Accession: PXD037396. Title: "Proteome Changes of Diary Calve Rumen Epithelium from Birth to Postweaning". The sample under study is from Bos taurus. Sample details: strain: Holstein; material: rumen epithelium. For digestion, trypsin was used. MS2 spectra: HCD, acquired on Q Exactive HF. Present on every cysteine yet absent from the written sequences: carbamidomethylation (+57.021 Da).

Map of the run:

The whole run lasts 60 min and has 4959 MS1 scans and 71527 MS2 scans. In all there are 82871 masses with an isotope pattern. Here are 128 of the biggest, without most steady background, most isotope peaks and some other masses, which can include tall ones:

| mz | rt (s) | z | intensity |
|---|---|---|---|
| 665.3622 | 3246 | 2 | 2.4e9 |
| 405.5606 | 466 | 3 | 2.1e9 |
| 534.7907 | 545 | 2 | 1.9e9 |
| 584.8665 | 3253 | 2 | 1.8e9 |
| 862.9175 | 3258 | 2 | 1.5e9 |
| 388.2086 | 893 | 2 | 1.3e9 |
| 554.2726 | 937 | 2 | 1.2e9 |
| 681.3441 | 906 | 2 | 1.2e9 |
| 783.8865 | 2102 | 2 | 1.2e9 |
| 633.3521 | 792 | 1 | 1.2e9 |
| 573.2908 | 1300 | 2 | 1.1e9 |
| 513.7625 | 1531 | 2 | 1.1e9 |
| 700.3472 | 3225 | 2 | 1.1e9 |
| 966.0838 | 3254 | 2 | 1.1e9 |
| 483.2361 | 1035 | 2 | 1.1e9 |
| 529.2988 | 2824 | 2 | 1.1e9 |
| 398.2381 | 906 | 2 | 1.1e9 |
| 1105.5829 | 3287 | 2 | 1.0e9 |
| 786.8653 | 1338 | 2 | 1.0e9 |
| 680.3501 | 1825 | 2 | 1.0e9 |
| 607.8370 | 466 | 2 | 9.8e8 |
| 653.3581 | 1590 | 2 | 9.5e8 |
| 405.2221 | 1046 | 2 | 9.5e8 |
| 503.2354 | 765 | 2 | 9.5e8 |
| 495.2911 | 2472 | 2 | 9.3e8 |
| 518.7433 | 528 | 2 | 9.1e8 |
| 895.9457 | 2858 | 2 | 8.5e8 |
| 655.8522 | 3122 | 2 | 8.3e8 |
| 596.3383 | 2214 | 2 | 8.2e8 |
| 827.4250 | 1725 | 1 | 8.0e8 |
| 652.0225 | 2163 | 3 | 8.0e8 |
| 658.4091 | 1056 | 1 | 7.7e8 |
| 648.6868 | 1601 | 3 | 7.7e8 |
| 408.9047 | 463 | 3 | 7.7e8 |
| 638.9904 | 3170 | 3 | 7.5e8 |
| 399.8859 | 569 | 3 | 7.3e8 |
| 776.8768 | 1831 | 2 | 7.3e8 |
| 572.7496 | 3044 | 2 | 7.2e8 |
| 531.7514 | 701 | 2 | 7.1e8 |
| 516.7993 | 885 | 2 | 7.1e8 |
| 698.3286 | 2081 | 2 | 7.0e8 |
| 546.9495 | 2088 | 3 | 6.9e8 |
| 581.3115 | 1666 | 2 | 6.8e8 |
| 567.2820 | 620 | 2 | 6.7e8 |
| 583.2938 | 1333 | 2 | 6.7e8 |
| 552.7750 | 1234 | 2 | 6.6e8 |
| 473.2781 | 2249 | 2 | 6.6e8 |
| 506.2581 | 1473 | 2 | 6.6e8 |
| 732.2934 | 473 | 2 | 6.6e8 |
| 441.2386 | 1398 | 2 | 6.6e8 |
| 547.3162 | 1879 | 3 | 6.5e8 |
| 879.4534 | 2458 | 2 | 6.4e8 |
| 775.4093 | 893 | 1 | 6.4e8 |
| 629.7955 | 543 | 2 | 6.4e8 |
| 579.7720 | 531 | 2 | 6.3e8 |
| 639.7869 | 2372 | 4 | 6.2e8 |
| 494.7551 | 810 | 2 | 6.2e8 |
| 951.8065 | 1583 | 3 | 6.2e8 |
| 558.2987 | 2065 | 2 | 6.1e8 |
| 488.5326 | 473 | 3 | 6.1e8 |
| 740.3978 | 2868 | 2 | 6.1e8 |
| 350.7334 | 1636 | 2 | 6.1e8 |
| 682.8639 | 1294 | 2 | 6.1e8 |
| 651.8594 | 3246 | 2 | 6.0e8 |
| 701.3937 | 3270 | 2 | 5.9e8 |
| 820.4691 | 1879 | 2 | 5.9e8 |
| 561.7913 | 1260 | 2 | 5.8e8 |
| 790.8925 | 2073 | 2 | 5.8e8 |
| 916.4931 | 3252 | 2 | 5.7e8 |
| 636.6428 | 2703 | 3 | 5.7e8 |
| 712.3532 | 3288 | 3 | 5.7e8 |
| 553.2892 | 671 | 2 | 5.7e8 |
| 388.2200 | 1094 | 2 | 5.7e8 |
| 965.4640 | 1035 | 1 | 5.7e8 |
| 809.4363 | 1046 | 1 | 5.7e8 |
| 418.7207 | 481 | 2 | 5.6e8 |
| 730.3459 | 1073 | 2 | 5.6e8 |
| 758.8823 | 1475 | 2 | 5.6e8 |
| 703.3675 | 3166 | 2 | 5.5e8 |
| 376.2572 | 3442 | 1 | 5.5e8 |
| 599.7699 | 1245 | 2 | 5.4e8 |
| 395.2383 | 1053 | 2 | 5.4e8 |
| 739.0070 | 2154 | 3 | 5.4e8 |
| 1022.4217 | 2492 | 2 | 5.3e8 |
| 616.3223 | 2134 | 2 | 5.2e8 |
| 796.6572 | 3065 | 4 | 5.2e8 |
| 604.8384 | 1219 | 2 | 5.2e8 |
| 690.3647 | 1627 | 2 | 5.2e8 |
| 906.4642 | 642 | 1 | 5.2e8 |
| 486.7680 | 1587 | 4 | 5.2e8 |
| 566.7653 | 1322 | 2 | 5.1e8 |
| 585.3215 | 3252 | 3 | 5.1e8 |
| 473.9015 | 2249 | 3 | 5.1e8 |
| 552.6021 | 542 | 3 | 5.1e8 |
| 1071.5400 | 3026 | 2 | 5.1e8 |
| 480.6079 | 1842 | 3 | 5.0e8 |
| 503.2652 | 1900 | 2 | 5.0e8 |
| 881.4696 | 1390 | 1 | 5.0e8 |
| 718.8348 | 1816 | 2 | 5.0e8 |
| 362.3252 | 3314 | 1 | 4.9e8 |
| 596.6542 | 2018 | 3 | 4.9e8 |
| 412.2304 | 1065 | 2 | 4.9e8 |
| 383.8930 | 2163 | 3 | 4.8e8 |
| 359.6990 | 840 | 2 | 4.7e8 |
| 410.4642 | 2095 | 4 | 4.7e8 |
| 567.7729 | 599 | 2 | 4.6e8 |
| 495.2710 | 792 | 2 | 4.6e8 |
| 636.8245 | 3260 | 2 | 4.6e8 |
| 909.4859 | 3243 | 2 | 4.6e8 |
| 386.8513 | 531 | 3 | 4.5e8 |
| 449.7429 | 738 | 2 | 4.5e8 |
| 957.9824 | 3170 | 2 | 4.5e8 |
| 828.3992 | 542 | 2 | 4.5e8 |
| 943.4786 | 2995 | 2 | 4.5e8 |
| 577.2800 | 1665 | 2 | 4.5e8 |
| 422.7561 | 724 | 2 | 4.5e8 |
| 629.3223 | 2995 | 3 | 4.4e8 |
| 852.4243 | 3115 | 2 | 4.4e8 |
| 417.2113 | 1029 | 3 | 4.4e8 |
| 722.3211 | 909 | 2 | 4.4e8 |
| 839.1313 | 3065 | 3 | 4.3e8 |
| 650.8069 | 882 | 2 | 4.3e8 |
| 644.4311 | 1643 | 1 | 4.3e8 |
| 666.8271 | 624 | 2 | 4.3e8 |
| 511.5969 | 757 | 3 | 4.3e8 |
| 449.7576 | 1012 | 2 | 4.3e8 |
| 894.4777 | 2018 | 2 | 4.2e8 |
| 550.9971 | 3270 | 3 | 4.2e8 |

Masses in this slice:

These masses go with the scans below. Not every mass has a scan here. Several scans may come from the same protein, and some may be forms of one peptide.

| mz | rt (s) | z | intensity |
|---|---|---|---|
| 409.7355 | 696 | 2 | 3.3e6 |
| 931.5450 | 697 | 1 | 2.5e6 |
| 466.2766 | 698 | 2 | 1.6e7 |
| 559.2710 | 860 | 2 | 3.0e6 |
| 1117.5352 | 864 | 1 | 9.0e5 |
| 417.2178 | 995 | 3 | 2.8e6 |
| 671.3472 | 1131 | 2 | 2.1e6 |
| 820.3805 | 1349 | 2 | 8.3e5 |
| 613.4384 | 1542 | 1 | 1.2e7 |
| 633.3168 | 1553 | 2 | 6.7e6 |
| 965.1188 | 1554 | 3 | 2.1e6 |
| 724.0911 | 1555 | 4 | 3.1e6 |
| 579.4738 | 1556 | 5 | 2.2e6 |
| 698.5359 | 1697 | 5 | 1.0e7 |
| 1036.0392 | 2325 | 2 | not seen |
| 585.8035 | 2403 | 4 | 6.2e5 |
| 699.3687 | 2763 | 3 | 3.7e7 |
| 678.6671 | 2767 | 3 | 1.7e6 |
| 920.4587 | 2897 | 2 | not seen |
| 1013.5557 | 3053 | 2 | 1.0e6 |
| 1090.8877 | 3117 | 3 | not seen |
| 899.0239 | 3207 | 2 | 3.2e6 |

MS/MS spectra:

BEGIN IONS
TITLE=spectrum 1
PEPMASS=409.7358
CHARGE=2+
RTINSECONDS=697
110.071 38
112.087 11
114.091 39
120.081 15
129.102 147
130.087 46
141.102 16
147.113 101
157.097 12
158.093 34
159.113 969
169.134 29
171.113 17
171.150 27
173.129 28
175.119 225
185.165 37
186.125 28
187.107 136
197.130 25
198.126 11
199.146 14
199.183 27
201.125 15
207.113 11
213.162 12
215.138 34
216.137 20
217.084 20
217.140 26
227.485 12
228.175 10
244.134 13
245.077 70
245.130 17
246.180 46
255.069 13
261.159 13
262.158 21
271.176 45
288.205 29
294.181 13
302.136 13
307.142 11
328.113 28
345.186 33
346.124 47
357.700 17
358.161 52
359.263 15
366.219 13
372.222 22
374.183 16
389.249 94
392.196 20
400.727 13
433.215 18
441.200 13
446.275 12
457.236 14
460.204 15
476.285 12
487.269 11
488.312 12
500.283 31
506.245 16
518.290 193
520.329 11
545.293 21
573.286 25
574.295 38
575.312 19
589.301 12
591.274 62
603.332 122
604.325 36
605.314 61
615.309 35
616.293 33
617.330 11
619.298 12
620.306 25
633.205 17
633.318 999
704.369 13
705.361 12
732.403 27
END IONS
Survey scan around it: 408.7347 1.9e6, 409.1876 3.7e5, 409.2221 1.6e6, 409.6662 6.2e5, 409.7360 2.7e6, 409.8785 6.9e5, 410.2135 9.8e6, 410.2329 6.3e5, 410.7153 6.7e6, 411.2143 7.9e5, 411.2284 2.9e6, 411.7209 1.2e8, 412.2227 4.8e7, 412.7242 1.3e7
Peak annotations: 129.102 (y1-H2O), 130.087 (y1-NH3), 147.113 (y1), 198.126 (b2-H2O), 216.137 (b2), 246.180 (y2), 357.700 (y6-NH3(2+)), 359.263 (y3), 366.219 (y6(2+)), 400.727 (prec-H2O(2+)), 460.204 (b4), 488.312 (y4), 545.293 (a5), 573.286 (b5), 603.332 (y5)
Proposed peptide: SKDELVK
Est. probability: 90%
Source protein: Collagen alpha-1(VI) chain (COL6A1, E1BI98)

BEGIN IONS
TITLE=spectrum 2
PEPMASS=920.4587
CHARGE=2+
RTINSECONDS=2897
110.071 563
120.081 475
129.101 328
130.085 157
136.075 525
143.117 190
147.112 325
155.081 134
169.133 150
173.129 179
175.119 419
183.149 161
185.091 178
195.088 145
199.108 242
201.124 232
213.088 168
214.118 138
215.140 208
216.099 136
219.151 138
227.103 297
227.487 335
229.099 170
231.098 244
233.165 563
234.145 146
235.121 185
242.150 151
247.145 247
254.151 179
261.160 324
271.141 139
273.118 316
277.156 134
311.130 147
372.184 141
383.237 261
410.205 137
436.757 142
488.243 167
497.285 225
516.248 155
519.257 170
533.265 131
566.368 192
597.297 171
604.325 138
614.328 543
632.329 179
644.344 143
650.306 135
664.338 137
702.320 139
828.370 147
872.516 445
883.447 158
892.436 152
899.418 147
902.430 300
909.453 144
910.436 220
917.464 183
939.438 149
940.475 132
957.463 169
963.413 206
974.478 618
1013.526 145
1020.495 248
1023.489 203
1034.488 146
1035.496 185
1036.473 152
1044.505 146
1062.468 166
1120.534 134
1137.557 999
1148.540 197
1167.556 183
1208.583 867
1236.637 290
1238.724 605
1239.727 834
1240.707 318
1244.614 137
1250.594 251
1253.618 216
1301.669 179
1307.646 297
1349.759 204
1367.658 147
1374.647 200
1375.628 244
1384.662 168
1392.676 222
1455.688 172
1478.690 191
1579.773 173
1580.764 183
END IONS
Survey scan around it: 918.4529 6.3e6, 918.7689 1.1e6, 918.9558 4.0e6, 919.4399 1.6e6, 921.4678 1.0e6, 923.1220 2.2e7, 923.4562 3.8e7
Peak annotations: 110.071 (immonium H), 120.081 (immonium F), 129.101 (y1-H2O), 130.085 (y1-NH3), 136.075 (immonium Y), 147.112 (y1), 233.165 (a2), 261.160 (b2), 271.141 (internal GNV), 273.118 (internal TGN), 372.184 (internal TGNV), 383.237 (y3), 497.285 (y4), 516.248 (b5-NH3), 533.265 (b5), 614.328 (b6-H2O), 632.329 (b6), 644.344 (y5), 917.464 (y7), 957.463 (y8-NH3), 974.478 (y8), 1120.534 (y9-NH3), 1137.557 (y9), 1208.583 (y10), 1307.646 (y11), 1478.690 (y13), 1579.773 (y14), 1580.764 (y14 M+1)
Proposed peptide: FLTGNVAYGSWFNHVK
Est. probability: 99%
Source protein: Sulfotransferase 1B1 (SULT1B1, Q3T0Y3)

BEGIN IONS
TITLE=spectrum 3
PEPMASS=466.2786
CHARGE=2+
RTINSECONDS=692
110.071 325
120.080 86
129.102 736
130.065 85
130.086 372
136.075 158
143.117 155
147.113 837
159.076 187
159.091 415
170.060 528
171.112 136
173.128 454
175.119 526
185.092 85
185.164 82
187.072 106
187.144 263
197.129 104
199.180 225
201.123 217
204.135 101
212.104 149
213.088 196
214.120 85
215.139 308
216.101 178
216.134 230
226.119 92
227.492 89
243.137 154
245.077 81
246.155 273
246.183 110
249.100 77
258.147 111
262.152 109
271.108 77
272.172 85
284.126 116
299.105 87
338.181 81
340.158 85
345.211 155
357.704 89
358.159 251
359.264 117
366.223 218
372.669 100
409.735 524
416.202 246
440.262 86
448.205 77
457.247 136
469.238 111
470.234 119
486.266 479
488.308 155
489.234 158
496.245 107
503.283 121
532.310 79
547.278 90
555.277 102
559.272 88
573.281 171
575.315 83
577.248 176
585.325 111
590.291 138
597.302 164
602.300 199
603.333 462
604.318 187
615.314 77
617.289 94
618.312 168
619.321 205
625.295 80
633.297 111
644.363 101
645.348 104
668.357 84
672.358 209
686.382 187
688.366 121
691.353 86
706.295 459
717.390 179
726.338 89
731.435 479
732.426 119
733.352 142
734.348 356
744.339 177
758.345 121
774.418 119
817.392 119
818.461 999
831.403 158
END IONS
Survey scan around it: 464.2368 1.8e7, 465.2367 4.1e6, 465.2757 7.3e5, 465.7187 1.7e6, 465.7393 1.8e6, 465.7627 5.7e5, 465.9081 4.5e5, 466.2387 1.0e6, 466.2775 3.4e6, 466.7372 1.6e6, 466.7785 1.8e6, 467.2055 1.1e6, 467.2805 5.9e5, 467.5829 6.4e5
Relative to scan 1, this peptide measures about 113.09 Da heavier. Shared peaks include scan 1's y1, y2, y3, y4, y5 and y6(2+). Moved by the same mass: scan 1's b4 to 573.281 (b5 here), b5 to 686.382 (b6 here).
Peak annotations: 129.102 (y1-H2O), 130.086 (y1-NH3), 147.113 (y1), 173.128 (a2), 201.123 (b2), 246.183 (y2), 357.704 (y6-NH3(2+)), 358.159 (internal DEL), 359.264 (y3), 366.223 (y6(2+)), 409.735 (y7(2+)), 488.308 (y4), 555.277 (b5-H2O), 573.281 (b5), 585.325 (y5-H2O), 603.333 (y5), 668.357 (b6-H2O), 686.382 (b6), 731.435 (y6), 818.461 (y7)
Proposed peptide: LSKDELVK
Est. probability: 99%
Source protein: Collagen alpha-1(VI) chain (COL6A1, E1BI98)

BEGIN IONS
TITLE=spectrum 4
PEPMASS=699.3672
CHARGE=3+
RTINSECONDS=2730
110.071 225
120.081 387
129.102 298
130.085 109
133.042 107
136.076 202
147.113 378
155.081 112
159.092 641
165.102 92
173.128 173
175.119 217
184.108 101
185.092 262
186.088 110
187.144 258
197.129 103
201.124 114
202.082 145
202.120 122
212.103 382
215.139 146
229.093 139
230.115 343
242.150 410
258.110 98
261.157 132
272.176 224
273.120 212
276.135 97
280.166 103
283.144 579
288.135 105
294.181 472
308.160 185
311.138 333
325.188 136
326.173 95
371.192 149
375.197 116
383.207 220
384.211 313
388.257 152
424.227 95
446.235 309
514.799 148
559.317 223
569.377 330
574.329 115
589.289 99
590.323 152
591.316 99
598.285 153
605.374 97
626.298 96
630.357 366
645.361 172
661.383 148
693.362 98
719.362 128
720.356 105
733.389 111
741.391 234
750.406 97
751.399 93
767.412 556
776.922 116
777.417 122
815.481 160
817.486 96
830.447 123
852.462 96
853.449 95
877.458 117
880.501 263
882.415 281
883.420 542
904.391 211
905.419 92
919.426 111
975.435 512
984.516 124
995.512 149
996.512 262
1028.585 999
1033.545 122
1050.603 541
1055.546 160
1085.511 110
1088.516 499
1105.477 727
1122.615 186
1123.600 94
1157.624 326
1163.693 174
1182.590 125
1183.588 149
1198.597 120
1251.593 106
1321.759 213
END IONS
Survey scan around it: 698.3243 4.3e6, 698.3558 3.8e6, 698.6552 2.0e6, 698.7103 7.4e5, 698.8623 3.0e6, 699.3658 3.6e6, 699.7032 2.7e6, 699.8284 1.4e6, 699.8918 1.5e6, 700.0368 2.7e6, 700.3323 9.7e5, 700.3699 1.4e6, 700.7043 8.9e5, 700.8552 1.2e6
Peak annotations: 110.071 (immonium H), 129.102 (y1-H2O), 130.085 (y1-NH3), 133.042 (immonium C(cam)), 147.113 (y1), 202.120 (a2), 212.103 (b2-H2O), 230.115 (b2), 261.157 (y2), 273.120 (internal SNA), 280.166 (y5(2+)), 325.188 (b3-H2O), 326.173 (b3-NH3), 375.197 (y3), 384.211 (y7(2+)), 446.235 (y4), 559.317 (y5), 598.285 (b6-NH3), 630.357 (y6), 661.383 (y13(2+)), 693.362 (prec-H2O(3+)), 741.391 (y14(2+)), 767.412 (y7), 776.922 (y15(2+)), 777.417 (y15(2+) M+1), 852.462 (b17-H2O(2+)), 877.458 (y17(2+)), 880.501 (y8), 984.516 (y19(2+)), 1050.603 (y10), 1085.511 (b11-H2O), 1163.693 (y11), 1198.597 (b12-H2O), 1321.759 (y13)
Proposed peptide: QTISNACGTIGLIHAIANNK
Est. probability: 99%
Source protein: Ubiquitin carboxyl-terminal hydrolase isozyme L3 (UCHL3, Q2TBG8)

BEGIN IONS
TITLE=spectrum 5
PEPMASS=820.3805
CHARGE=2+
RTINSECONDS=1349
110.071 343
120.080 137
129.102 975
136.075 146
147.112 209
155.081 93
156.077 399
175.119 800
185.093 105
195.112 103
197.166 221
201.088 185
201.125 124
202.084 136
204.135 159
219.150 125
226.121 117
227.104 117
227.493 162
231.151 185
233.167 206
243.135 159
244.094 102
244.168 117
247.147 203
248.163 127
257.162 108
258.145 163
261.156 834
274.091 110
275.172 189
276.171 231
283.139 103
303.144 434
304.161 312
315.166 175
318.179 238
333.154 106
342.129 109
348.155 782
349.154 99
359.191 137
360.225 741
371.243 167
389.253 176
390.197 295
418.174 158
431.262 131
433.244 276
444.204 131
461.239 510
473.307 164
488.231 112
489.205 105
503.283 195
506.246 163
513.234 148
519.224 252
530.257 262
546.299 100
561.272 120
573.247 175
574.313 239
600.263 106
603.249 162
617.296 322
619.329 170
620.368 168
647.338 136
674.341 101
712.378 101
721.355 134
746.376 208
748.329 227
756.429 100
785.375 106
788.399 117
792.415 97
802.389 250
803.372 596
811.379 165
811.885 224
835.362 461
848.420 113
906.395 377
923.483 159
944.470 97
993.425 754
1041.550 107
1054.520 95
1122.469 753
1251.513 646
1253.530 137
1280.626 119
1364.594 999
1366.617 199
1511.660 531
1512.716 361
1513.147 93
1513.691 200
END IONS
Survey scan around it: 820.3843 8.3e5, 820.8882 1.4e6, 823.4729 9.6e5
Peak annotations: 120.080 (immonium F), 175.119 (y1), 276.171 (b2), 304.161 (y2), 371.243 (b3-H2O), 389.253 (b3), 513.234 (y4-NH3), 530.257 (y4), 600.263 (y5-NH3), 617.296 (y5), 647.338 (b5), 748.329 (y6), 811.379 (prec-H2O(2+)), 811.885 (prec-H2O(2+) M+1), 835.362 (y7), 906.395 (y8), 993.425 (y9), 1122.469 (y10), 1251.513 (y11), 1364.594 (y12), 1511.660 (y13)
Proposed peptide: KFLEESASMSPEER
Est. probability: 99%
Source protein: Ubiquitin carboxyl-terminal hydrolase isozyme L3 (UCHL3, Q2TBG8)

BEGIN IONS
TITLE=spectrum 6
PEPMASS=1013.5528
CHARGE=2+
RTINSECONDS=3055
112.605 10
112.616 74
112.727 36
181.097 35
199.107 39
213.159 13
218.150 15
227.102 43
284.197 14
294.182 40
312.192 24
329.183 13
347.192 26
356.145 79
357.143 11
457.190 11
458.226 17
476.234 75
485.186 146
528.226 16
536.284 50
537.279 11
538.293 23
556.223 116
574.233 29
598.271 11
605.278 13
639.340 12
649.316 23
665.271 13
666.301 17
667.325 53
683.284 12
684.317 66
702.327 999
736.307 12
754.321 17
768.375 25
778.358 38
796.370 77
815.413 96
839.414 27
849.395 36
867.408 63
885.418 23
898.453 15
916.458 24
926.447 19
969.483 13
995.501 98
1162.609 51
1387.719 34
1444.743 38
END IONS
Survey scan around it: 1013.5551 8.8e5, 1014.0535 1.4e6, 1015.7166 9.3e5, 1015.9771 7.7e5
Peak annotations: 213.159 (b2), 284.197 (b3), 536.284 (y4), 1162.609 (y10), 1387.719 (y13), 1444.743 (y14)
Proposed peptide: VLAAGGLGPGAPLTSLDPTYR
Est. probability: 90%
Source protein: V-set and immunoglobulin domain containing 10 like (VSIG10L, F1MKV3)

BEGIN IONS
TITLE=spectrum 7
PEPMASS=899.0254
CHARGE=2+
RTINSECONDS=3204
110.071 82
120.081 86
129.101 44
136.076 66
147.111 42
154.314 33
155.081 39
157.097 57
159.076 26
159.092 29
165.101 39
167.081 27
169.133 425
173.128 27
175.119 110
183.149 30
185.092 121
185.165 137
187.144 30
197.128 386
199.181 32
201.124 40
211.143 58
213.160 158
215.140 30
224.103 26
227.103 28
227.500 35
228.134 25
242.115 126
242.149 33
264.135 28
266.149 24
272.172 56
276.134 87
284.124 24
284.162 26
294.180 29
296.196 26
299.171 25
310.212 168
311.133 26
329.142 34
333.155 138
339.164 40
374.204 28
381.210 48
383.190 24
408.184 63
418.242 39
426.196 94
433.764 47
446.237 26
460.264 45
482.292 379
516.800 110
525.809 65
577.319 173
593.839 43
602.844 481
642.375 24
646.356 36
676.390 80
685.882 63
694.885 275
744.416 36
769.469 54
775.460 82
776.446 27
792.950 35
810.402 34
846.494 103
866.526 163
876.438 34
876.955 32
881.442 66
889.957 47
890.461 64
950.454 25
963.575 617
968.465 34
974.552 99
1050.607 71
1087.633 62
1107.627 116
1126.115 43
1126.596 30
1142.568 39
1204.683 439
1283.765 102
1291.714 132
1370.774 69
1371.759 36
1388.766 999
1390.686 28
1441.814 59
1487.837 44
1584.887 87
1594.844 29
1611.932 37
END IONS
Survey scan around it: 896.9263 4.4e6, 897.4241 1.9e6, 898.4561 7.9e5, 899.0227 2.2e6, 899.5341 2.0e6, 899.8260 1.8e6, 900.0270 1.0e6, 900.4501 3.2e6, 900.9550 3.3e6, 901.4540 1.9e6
Peak annotations: 155.081 (internal PG), 157.097 (internal PS-CO), 159.092 (immonium W), 167.081 (internal PS-H2O), 169.133 (internal VP-CO), 175.119 (y1), 183.149 (internal PL-CO), 185.092 (internal PS), 185.165 (a2), 197.128 (internal VP), 211.143 (internal PL), 213.160 (b2), 224.103 (internal SPG-H2O), 242.115 (internal SPG), 266.149 (internal VPS-H2O), 284.162 (internal VPS), 294.180 (internal PVP), 296.196 (internal VPV), 310.212 (b3), 329.142 (internal SPGS), 339.164 (internal PSPG), 381.210 (internal PVPS), 426.196 (internal PSPGS), 460.264 (y3), 482.292 (y8(2+)), 516.800 (y9-H2O(2+)), 525.809 (y9(2+)), 593.839 (y11-H2O(2+)), 602.844 (y11(2+)), 646.356 (y12(2+)), 685.882 (y13-H2O(2+)), 694.885 (y13(2+)), 744.416 (y14(2+)), 769.469 (y6), 792.950 (y15(2+)), 866.526 (y7), 963.575 (y8), 1050.607 (y9), 1107.627 (y10), 1204.683 (y11), 1291.714 (y12), 1388.766 (y13), 1487.837 (y14), 1584.887 (y15)
Proposed peptide: LVPVPSPGSPPPLVVWR
Est. probability: 99%
Source protein: V-set and immunoglobulin domain containing 10 like (VSIG10L, F1MKV3)

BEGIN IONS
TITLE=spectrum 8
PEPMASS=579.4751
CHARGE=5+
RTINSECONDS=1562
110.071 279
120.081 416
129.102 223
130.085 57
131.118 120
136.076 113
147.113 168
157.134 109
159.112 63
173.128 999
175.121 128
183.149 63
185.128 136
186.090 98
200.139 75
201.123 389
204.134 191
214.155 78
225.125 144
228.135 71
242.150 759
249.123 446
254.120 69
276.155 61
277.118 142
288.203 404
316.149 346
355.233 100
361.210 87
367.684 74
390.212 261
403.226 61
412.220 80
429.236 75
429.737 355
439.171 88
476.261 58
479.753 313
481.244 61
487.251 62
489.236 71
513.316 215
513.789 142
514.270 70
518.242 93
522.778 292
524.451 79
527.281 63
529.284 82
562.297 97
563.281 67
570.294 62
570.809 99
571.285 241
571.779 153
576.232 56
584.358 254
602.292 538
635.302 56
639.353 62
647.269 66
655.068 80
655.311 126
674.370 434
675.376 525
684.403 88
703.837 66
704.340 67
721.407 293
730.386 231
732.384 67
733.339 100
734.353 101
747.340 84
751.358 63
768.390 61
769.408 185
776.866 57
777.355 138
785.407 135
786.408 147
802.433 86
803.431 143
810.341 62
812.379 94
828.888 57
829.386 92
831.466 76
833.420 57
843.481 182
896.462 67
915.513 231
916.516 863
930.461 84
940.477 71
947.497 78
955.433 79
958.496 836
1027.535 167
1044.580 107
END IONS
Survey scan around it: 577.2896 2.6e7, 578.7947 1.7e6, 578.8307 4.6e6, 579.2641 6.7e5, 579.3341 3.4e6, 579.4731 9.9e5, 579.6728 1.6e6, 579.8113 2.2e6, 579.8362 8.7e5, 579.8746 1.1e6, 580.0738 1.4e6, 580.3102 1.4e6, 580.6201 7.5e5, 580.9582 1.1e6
Peak annotations: 110.071 (immonium H), 120.081 (immonium F), 136.076 (immonium Y), 175.121 (y1), 249.123 (a2), 277.118 (b2), 288.203 (y2), 403.226 (y3), 635.302 (y10(2+)), 639.353 (y5), 703.837 (y11(2+)), 704.340 (y18(3+)), 747.340 (y12(2+)), 768.390 (y6), 828.888 (y13(2+)), 829.386 (y13(2+) M+1), 896.462 (y7)
Proposed peptide: FEPGQSHAGVVQYSHNQMQEHVDLR
Est. probability: 90%
Source protein: Collagen alpha-1(VI) chain (COL6A1, E1BI98)

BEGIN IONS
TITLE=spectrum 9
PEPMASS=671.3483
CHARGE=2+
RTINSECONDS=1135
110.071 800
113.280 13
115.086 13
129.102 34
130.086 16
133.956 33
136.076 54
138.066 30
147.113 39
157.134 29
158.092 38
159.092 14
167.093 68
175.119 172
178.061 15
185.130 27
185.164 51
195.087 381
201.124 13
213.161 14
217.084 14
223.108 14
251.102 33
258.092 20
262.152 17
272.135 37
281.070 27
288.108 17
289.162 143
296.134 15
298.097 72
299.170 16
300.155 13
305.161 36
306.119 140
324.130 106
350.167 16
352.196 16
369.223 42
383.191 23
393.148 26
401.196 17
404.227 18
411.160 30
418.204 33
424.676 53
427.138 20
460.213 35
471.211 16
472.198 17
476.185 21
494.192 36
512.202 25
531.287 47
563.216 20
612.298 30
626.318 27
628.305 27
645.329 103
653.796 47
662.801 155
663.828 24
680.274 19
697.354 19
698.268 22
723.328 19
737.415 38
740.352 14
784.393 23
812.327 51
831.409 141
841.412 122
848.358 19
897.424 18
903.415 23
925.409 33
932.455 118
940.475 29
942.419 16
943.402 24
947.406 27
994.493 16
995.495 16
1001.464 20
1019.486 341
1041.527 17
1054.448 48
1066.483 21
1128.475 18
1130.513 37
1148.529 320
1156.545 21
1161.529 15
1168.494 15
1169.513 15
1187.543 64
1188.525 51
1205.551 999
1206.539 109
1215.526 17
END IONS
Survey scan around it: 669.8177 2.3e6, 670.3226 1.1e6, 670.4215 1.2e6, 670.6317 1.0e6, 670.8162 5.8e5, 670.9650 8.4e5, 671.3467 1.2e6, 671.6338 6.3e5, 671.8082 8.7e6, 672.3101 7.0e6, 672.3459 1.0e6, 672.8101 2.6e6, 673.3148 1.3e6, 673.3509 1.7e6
Peak annotations: 157.134 (a2), 158.092 (y1-NH3), 175.119 (y1), 185.130 (b2), 300.155 (b3), 352.196 (y3-NH3), 369.223 (y3), 383.191 (b4-H2O), 401.196 (b4), 626.318 (y6), 697.354 (y7), 784.393 (y8), 841.412 (y9), 940.475 (y10), 1041.527 (y11), 1156.545 (y12)
Proposed peptide: ALDTVGSAGAEPPR via the M+1 peak
Est. probability: 90%
Source protein: V-set and immunoglobulin domain containing 10 like (VSIG10L, F1MKV3)

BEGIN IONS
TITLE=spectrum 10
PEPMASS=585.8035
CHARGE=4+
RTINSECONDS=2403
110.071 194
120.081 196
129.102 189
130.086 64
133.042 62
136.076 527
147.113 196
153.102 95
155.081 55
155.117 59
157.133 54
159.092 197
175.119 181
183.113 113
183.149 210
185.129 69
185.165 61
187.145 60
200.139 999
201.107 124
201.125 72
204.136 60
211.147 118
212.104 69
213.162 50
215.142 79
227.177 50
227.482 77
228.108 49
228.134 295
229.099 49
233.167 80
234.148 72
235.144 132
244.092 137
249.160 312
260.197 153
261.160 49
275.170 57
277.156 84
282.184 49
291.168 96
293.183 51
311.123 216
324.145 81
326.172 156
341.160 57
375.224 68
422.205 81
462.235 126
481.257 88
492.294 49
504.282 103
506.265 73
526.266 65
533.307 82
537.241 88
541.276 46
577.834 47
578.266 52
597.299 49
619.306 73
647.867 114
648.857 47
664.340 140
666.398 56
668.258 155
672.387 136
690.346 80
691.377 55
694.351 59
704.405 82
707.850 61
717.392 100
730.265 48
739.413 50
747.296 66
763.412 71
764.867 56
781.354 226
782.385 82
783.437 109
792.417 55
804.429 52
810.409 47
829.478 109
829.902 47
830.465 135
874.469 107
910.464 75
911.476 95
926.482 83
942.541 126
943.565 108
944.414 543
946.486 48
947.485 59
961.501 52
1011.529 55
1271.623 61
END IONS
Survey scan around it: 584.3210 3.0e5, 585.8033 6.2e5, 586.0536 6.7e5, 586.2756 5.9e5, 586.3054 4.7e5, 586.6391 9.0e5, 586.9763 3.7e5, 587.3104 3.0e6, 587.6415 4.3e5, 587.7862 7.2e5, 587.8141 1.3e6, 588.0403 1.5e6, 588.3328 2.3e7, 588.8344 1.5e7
Relative to scan 4, the neutral mass is about 244.11 Da heavier. Shared peaks include that scan's y1. Shifted by that mass, divided by the ion's charge: that scan's y3 to 619.306 (y5 here), y4 to 690.346 (y6 here), y6 to 874.469 (y8 here), y7 to 1011.529 (y9 here), y7(2+) to 506.265 (y9(2+) here).
Peak annotations: 110.071 (immonium H), 129.102 (y1-H2O), 130.086 (y1-NH3), 133.042 (immonium C(cam)), 147.113 (y1), 212.104 (b2-H2O), 326.172 (b3-NH3), 504.282 (y4), 506.265 (y9(2+)), 526.266 (b5-H2O), 597.299 (b6-H2O), 619.306 (y5), 647.867 (y12(2+)), 690.346 (y6), 704.405 (y13(2+)), 783.437 (y15(2+)), 874.469 (y8), 910.464 (b18-NH3(2+)), 947.485 (y18-NH3(2+)), 1011.529 (y9)
Proposed peptide: QTISNACGTIGLIHAIAN[+0.9840]NKDK
Est. probability: 80%
Other candidates: QTISNACGTIGLIHAIANN[+0.9840]KDK, 5%
Source protein: Ubiquitin carboxyl-terminal hydrolase isozyme L3 (UCHL3, Q2TBG8)

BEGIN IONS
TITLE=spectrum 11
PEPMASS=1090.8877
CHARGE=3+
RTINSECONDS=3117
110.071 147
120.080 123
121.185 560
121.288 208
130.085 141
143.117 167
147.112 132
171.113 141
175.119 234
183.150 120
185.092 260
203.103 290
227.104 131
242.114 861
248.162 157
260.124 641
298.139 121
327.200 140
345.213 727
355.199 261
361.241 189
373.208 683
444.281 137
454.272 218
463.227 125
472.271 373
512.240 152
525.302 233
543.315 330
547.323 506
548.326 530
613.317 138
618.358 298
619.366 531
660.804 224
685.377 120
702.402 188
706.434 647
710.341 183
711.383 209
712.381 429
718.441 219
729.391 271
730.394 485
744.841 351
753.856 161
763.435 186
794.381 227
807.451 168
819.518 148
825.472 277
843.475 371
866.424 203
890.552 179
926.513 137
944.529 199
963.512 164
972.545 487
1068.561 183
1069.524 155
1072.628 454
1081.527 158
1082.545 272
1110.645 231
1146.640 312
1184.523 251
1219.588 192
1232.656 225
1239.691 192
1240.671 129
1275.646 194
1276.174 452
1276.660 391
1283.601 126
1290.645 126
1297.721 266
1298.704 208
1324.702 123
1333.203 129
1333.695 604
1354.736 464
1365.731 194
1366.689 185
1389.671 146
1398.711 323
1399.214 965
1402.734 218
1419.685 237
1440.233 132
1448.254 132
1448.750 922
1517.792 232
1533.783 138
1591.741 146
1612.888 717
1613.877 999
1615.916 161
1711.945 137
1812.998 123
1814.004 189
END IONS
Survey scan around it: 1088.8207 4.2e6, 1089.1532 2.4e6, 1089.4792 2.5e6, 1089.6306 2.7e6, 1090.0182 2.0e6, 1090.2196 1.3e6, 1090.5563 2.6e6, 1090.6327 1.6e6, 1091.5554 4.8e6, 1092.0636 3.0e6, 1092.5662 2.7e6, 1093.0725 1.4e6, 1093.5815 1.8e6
Peak annotations: 110.071 (immonium H), 120.080 (immonium F), 175.119 (y1), 463.227 (y4), 543.315 (y10(2+)), 660.804 (b13(2+)), 710.341 (b14(2+)), 744.841 (b15-H2O(2+)), 753.856 (b15(2+)), 794.381 (b16-H2O(2+)), 972.545 (y9), 1068.561 (y20(2+)), 1297.721 (y12), 1354.736 (y13), 1419.685 (b14), 1517.792 (y14)
Proposed peptide: VHSPFGHTEAAADVSVFYGPDLPVITVSSNR via the M+1 peak
Est. probability: 90%
Source protein: V-set and immunoglobulin domain containing 10 like (VSIG10L, F1MKV3)

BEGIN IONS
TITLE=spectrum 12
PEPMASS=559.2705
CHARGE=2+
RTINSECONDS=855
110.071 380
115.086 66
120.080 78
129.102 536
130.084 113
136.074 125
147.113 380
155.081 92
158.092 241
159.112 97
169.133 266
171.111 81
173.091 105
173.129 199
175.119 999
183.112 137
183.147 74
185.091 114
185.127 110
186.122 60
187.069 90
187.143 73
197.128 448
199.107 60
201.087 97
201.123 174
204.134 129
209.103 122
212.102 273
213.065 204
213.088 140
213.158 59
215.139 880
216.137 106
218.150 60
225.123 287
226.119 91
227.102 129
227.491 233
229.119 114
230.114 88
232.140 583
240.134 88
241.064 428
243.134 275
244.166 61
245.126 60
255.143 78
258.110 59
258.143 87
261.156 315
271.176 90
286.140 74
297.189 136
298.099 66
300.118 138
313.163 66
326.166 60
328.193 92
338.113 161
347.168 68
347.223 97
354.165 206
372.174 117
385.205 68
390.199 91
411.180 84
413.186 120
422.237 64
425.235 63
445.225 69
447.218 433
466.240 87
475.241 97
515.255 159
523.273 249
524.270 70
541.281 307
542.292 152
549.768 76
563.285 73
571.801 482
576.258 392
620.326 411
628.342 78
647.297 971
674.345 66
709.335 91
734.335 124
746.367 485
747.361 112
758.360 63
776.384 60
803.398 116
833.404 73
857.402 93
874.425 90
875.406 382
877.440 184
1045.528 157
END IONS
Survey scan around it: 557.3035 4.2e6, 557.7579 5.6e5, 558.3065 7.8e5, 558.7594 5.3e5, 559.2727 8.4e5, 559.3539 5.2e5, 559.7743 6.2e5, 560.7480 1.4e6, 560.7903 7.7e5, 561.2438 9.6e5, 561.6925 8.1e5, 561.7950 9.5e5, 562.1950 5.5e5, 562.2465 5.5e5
Peak annotations: 129.102 (y1-H2O), 130.084 (y1-NH3), 147.113 (y1), 186.122 (y2-H2O), 204.134 (y2), 215.139 (a2), 225.123 (b2-H2O), 243.134 (b2), 258.110 (internal AEG), 261.156 (y3), 354.165 (b3-H2O), 372.174 (b3), 390.199 (y4), 447.218 (y5), 524.270 (b5-H2O), 576.258 (y6), 647.297 (y7), 746.367 (y8), 875.406 (y9)
Proposed peptide: ELEVAEGEGGK
Est. probability: 99%
Source protein: Hsp90 co-chaperone Cdc37 (CDC37, Q5EAC6)

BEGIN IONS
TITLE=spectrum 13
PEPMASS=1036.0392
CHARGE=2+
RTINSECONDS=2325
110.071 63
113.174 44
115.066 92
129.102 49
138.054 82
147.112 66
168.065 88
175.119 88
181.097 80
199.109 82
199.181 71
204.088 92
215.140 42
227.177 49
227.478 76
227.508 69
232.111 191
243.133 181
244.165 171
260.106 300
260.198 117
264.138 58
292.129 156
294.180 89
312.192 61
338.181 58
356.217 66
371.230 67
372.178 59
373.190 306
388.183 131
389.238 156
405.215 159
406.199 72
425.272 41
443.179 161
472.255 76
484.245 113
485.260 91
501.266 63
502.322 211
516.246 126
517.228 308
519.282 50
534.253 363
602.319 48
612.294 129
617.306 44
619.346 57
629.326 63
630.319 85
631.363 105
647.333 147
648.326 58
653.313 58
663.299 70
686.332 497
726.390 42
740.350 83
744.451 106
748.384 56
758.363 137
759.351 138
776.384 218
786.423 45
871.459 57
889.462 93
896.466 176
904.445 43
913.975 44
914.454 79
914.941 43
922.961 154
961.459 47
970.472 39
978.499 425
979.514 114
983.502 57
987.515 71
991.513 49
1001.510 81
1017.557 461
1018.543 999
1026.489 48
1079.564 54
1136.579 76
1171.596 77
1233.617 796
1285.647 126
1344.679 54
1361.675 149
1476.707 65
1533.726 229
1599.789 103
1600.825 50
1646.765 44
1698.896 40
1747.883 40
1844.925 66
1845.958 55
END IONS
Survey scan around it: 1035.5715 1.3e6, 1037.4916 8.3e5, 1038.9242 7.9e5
Peak annotations: 175.119 (y1), 199.181 (a2), 227.177 (b2), 294.180 (internal LPT-H2O), 312.192 (internal LPT), 338.181 (y2), 405.215 (internal QIY), 425.272 (b4), 612.294 (internal PTLGDQ), 617.306 (y11(2+)), 758.363 (y14-H2O(2+)), 914.454 (y17-NH3(2+)), 922.961 (y17(2+)), 961.459 (y8-NH3), 978.499 (y8), 979.514 (y18(2+)), 1079.564 (y9), 1136.579 (y10), 1233.617 (y11), 1344.679 (y12-NH3), 1361.675 (y12), 1476.707 (y13), 1533.726 (y14), 1747.883 (y16), 1844.925 (y17)
Proposed peptide: ILPTLGDQPGTPSQSQIYR
Est. probability: 99%
Source protein: V-set and immunoglobulin domain containing 10 like (VSIG10L, F1MKV3)
Looks chimeric with: CVLVSNLNSTSPIPETDPK, charge 2, m/z 1036.02; its peaks: 147.112 (y1), 244.165 (y2), 260.106 (b2), 373.190 (b3), 686.332 (y6), 786.423 (b7), 896.466 (y8), 983.502 (y9), 1599.789 (y15)

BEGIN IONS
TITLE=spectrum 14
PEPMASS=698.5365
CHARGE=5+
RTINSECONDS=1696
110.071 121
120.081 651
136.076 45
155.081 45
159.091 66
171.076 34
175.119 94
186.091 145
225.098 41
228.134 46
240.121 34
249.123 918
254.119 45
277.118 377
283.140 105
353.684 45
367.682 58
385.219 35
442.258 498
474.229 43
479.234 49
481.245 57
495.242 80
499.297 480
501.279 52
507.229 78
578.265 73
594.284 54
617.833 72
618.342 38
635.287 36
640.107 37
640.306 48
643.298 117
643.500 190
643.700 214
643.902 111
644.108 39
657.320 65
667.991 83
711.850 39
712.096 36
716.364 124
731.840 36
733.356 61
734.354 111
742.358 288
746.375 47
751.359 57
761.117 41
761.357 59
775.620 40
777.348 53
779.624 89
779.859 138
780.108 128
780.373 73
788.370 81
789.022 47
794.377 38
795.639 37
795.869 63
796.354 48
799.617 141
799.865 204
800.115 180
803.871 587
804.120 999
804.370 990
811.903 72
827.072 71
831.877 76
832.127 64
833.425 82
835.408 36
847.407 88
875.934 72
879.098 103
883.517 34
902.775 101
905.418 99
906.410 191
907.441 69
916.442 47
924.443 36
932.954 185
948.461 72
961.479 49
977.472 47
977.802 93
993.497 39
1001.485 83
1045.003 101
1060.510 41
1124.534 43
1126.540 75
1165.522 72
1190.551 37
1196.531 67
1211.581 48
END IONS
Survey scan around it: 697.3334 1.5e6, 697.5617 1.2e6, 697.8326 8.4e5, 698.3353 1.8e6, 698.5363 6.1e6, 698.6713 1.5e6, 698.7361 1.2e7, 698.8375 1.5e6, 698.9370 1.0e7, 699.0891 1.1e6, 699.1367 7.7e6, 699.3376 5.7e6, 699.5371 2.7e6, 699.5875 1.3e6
Relative to scan 8, this peptide measures about 595.31 Da heavier. Shared peaks include scan 8's b2 and y1. Shifted by that mass, divided by the ion's charge: that scan's y2 to 883.517 (y7 here), y10(2+) to 932.954 (y15(2+) here), y11(2+) to 1001.485 (y16(2+) here), y12(2+) to 1045.003 (y17(2+) here), y13(2+) to 1126.540 (y18(2+) here).
Peak annotations: 110.071 (immonium H), 120.081 (immonium F), 136.076 (immonium Y), 155.081 (internal PG), 175.119 (y1), 225.098 (internal SH), 228.134 (internal VQ), 249.123 (a2), 277.118 (b2), 283.140 (internal PGQ), 385.219 (y3-NH3), 442.258 (y7(2+)), 499.297 (y4), 507.229 (internal PGQSH), 578.265 (internal PGQSHA), 617.833 (y10(2+)), 667.991 (y16(3+)), 751.359 (y18(3+)), 803.871 (b15-H2O(2+)), 804.370 (b15-NH3(2+)), 811.903 (y13(2+)), 827.072 (y20(3+)), 875.934 (y14(2+)), 879.098 (y22(3+)), 883.517 (y7), 902.775 (y23(3+)), 924.443 (y15-NH3(2+)), 932.954 (y15(2+)), 948.461 (y24(3+)), 977.472 (y25(3+)), 977.802 (y25(3+) M+1), 1001.485 (y16(2+)), 1045.003 (y17(2+)), 1126.540 (y18(2+)), 1190.551 (y19(2+)), 1196.531 (b21(2+))
Proposed peptide: FEPGQSHAGVVQYSHNQMQEHVDLRDPNIR
Est. probability: 99%
Source protein: Collagen alpha-1(VI) chain (COL6A1, E1BI98)

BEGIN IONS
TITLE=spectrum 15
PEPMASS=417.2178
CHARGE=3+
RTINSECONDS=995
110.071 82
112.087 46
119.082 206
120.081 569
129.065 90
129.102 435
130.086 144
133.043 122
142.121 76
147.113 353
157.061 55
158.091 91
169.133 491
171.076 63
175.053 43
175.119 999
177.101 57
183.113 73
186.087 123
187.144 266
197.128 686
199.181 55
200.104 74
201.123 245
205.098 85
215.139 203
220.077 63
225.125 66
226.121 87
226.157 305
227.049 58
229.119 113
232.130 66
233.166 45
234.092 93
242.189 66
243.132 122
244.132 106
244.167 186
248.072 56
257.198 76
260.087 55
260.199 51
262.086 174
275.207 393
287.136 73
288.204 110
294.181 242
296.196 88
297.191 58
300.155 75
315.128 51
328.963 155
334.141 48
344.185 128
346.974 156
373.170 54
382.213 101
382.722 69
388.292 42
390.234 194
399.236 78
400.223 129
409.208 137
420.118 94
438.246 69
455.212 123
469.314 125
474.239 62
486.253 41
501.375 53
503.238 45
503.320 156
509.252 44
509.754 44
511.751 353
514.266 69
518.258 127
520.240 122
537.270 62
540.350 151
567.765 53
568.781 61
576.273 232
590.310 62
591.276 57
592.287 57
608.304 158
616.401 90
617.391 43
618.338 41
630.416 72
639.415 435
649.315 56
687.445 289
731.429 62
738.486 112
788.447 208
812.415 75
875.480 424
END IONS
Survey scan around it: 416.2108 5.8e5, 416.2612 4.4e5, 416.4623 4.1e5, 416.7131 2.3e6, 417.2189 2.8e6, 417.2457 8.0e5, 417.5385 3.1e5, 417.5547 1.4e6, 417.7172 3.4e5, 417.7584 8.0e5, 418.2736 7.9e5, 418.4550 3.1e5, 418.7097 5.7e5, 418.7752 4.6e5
Peak annotations: 129.102 (y1-H2O), 130.086 (y1-NH3), 133.043 (immonium C(cam)), 147.113 (y1), 187.144 (a2), 197.128 (b2-H2O), 215.139 (b2), 257.198 (y2-H2O), 260.087 (internal SGD), 275.207 (y2), 373.170 (internal SGDL), 390.234 (y3), 420.118 (internal CSGD), 438.246 (y8(2+)), 503.320 (y4), 509.252 (y9-H2O(2+)), 509.754 (y9-NH3(2+)), 518.258 (y9(2+)), 568.781 (y10(2+)), 616.401 (y5), 731.429 (y6), 788.447 (y7), 875.480 (y8)
Proposed peptide: ITCSGDLLDKK
Est. probability: 99%
Source protein: Ig-like domain-containing protein (A6QM09)

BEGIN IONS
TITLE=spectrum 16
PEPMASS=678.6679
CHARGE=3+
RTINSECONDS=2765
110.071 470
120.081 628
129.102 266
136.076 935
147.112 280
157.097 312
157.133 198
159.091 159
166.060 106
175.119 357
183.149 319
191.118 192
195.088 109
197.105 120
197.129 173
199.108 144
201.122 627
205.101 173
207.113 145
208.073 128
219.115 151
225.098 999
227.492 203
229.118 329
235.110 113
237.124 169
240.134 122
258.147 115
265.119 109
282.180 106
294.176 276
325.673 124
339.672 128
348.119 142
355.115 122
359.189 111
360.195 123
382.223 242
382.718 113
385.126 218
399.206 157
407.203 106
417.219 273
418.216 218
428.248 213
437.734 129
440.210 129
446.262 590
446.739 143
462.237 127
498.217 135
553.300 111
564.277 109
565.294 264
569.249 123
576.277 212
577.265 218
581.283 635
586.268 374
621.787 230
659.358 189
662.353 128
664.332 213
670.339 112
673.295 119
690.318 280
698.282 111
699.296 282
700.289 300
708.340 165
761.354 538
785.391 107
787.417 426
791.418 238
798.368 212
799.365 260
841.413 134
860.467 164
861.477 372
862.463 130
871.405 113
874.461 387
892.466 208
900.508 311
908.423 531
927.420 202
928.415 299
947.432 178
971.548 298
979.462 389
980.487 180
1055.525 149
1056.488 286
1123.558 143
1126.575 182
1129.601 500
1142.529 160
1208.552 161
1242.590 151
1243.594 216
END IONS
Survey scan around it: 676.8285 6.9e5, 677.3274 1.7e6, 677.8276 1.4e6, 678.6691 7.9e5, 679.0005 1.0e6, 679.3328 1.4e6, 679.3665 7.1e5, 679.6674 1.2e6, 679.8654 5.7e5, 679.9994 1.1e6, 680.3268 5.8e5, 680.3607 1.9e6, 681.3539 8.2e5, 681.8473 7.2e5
Peak annotations: 110.071 (immonium H), 120.081 (immonium F), 129.102 (y1-H2O), 136.076 (immonium Y), 147.112 (y1), 159.091 (immonium W), 258.147 (y2-H2O), 339.672 (b6(2+)), 355.115 (internal HGC), 437.734 (b8-H2O(2+)), 446.739 (b8(2+)), 462.237 (y3), 576.277 (y4), 581.283 (b5), 673.295 (y5-NH3), 690.318 (y5), 761.354 (y6), 791.418 (b7), 798.368 (y13-H2O(2+)), 871.405 (b15-NH3(2+)), 874.461 (b8-H2O), 892.466 (b8), 908.423 (y7), 979.462 (y8), 1055.525 (b9), 1126.575 (b10), 1142.529 (y9)
Proposed peptide: LIHGCPITYAFANNWEK
Est. probability: 99%
Source protein: Sulfotransferase 1B1 (SULT1B1, Q3T0Y3)

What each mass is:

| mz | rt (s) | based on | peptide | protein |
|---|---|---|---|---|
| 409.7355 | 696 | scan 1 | SKDELVK | COL6A1 |
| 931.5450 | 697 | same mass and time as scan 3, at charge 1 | LSKDELVK | COL6A1 |
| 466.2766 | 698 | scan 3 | LSKDELVK | COL6A1 |
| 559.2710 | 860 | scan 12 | ELEVAEGEGGK | CDC37 |
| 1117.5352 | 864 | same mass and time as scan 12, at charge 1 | ELEVAEGEGGK | CDC37 |
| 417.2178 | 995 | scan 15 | ITCSGDLLDKK | Ig-like domain-containing protein (A6QM09) |
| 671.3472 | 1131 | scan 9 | ALDTVGSAGAEPPR via the M+1 peak | VSIG10L |
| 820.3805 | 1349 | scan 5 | KFLEESASMSPEER | UCHL3 |
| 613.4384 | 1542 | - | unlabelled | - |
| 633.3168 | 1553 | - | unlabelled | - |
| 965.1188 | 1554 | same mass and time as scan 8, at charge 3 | FEPGQSHAGVVQYSHNQMQEHVDLR | COL6A1 |
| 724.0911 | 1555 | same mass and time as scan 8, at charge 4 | FEPGQSHAGVVQYSHNQMQEHVDLR | COL6A1 |
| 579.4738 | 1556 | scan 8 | FEPGQSHAGVVQYSHNQMQEHVDLR | COL6A1 |
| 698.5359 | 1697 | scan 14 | FEPGQSHAGVVQYSHNQMQEHVDLRDPNIR | COL6A1 |
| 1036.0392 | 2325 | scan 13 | ILPTLGDQPGTPSQSQIYR | VSIG10L |
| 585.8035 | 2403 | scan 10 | QTISNACGTIGLIHAIAN[+0.9840]NKDK (site uncertain) | UCHL3 |
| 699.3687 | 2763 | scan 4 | QTISNACGTIGLIHAIANNK | UCHL3 |
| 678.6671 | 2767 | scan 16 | LIHGCPITYAFANNWEK | SULT1B1 |
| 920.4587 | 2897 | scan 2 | FLTGNVAYGSWFNHVK | SULT1B1 |
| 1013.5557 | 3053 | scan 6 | VLAAGGLGPGAPLTSLDPTYR | VSIG10L |
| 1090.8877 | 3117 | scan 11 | VHSPFGHTEAAADVSVFYGPDLPVITVSSNR via the M+1 peak | VSIG10L |
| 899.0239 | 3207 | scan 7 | LVPVPSPGSPPPLVVWR | VSIG10L |

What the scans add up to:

- Scans 1, 3, 8 and 14: 4 peptides of Collagen alpha-1(VI) chain (COL6A1, E1BI98). These scans cover residues 645-682 of its 1027 residues.
- Scans 2 and 16: 2 peptides of Sulfotransferase 1B1 (SULT1B1, Q3T0Y3). These scans cover residues 14-30 and 163-178 of its 296 residues.
- Scans 4, 5 and 10: 3 peptides of Ubiquitin carboxyl-terminal hydrolase isozyme L3 (UCHL3, Q2TBG8). These scans cover residues 89-110 and 121-134 of its 230 residues.
- Scans 6, 7, 9, 11 and 13: 5 peptides of V-set and immunoglobulin domain containing 10 like (VSIG10L, F1MKV3). These scans cover residues 247-263, 268-288, 378-391, 416-446 and 784-802 of its 912 residues.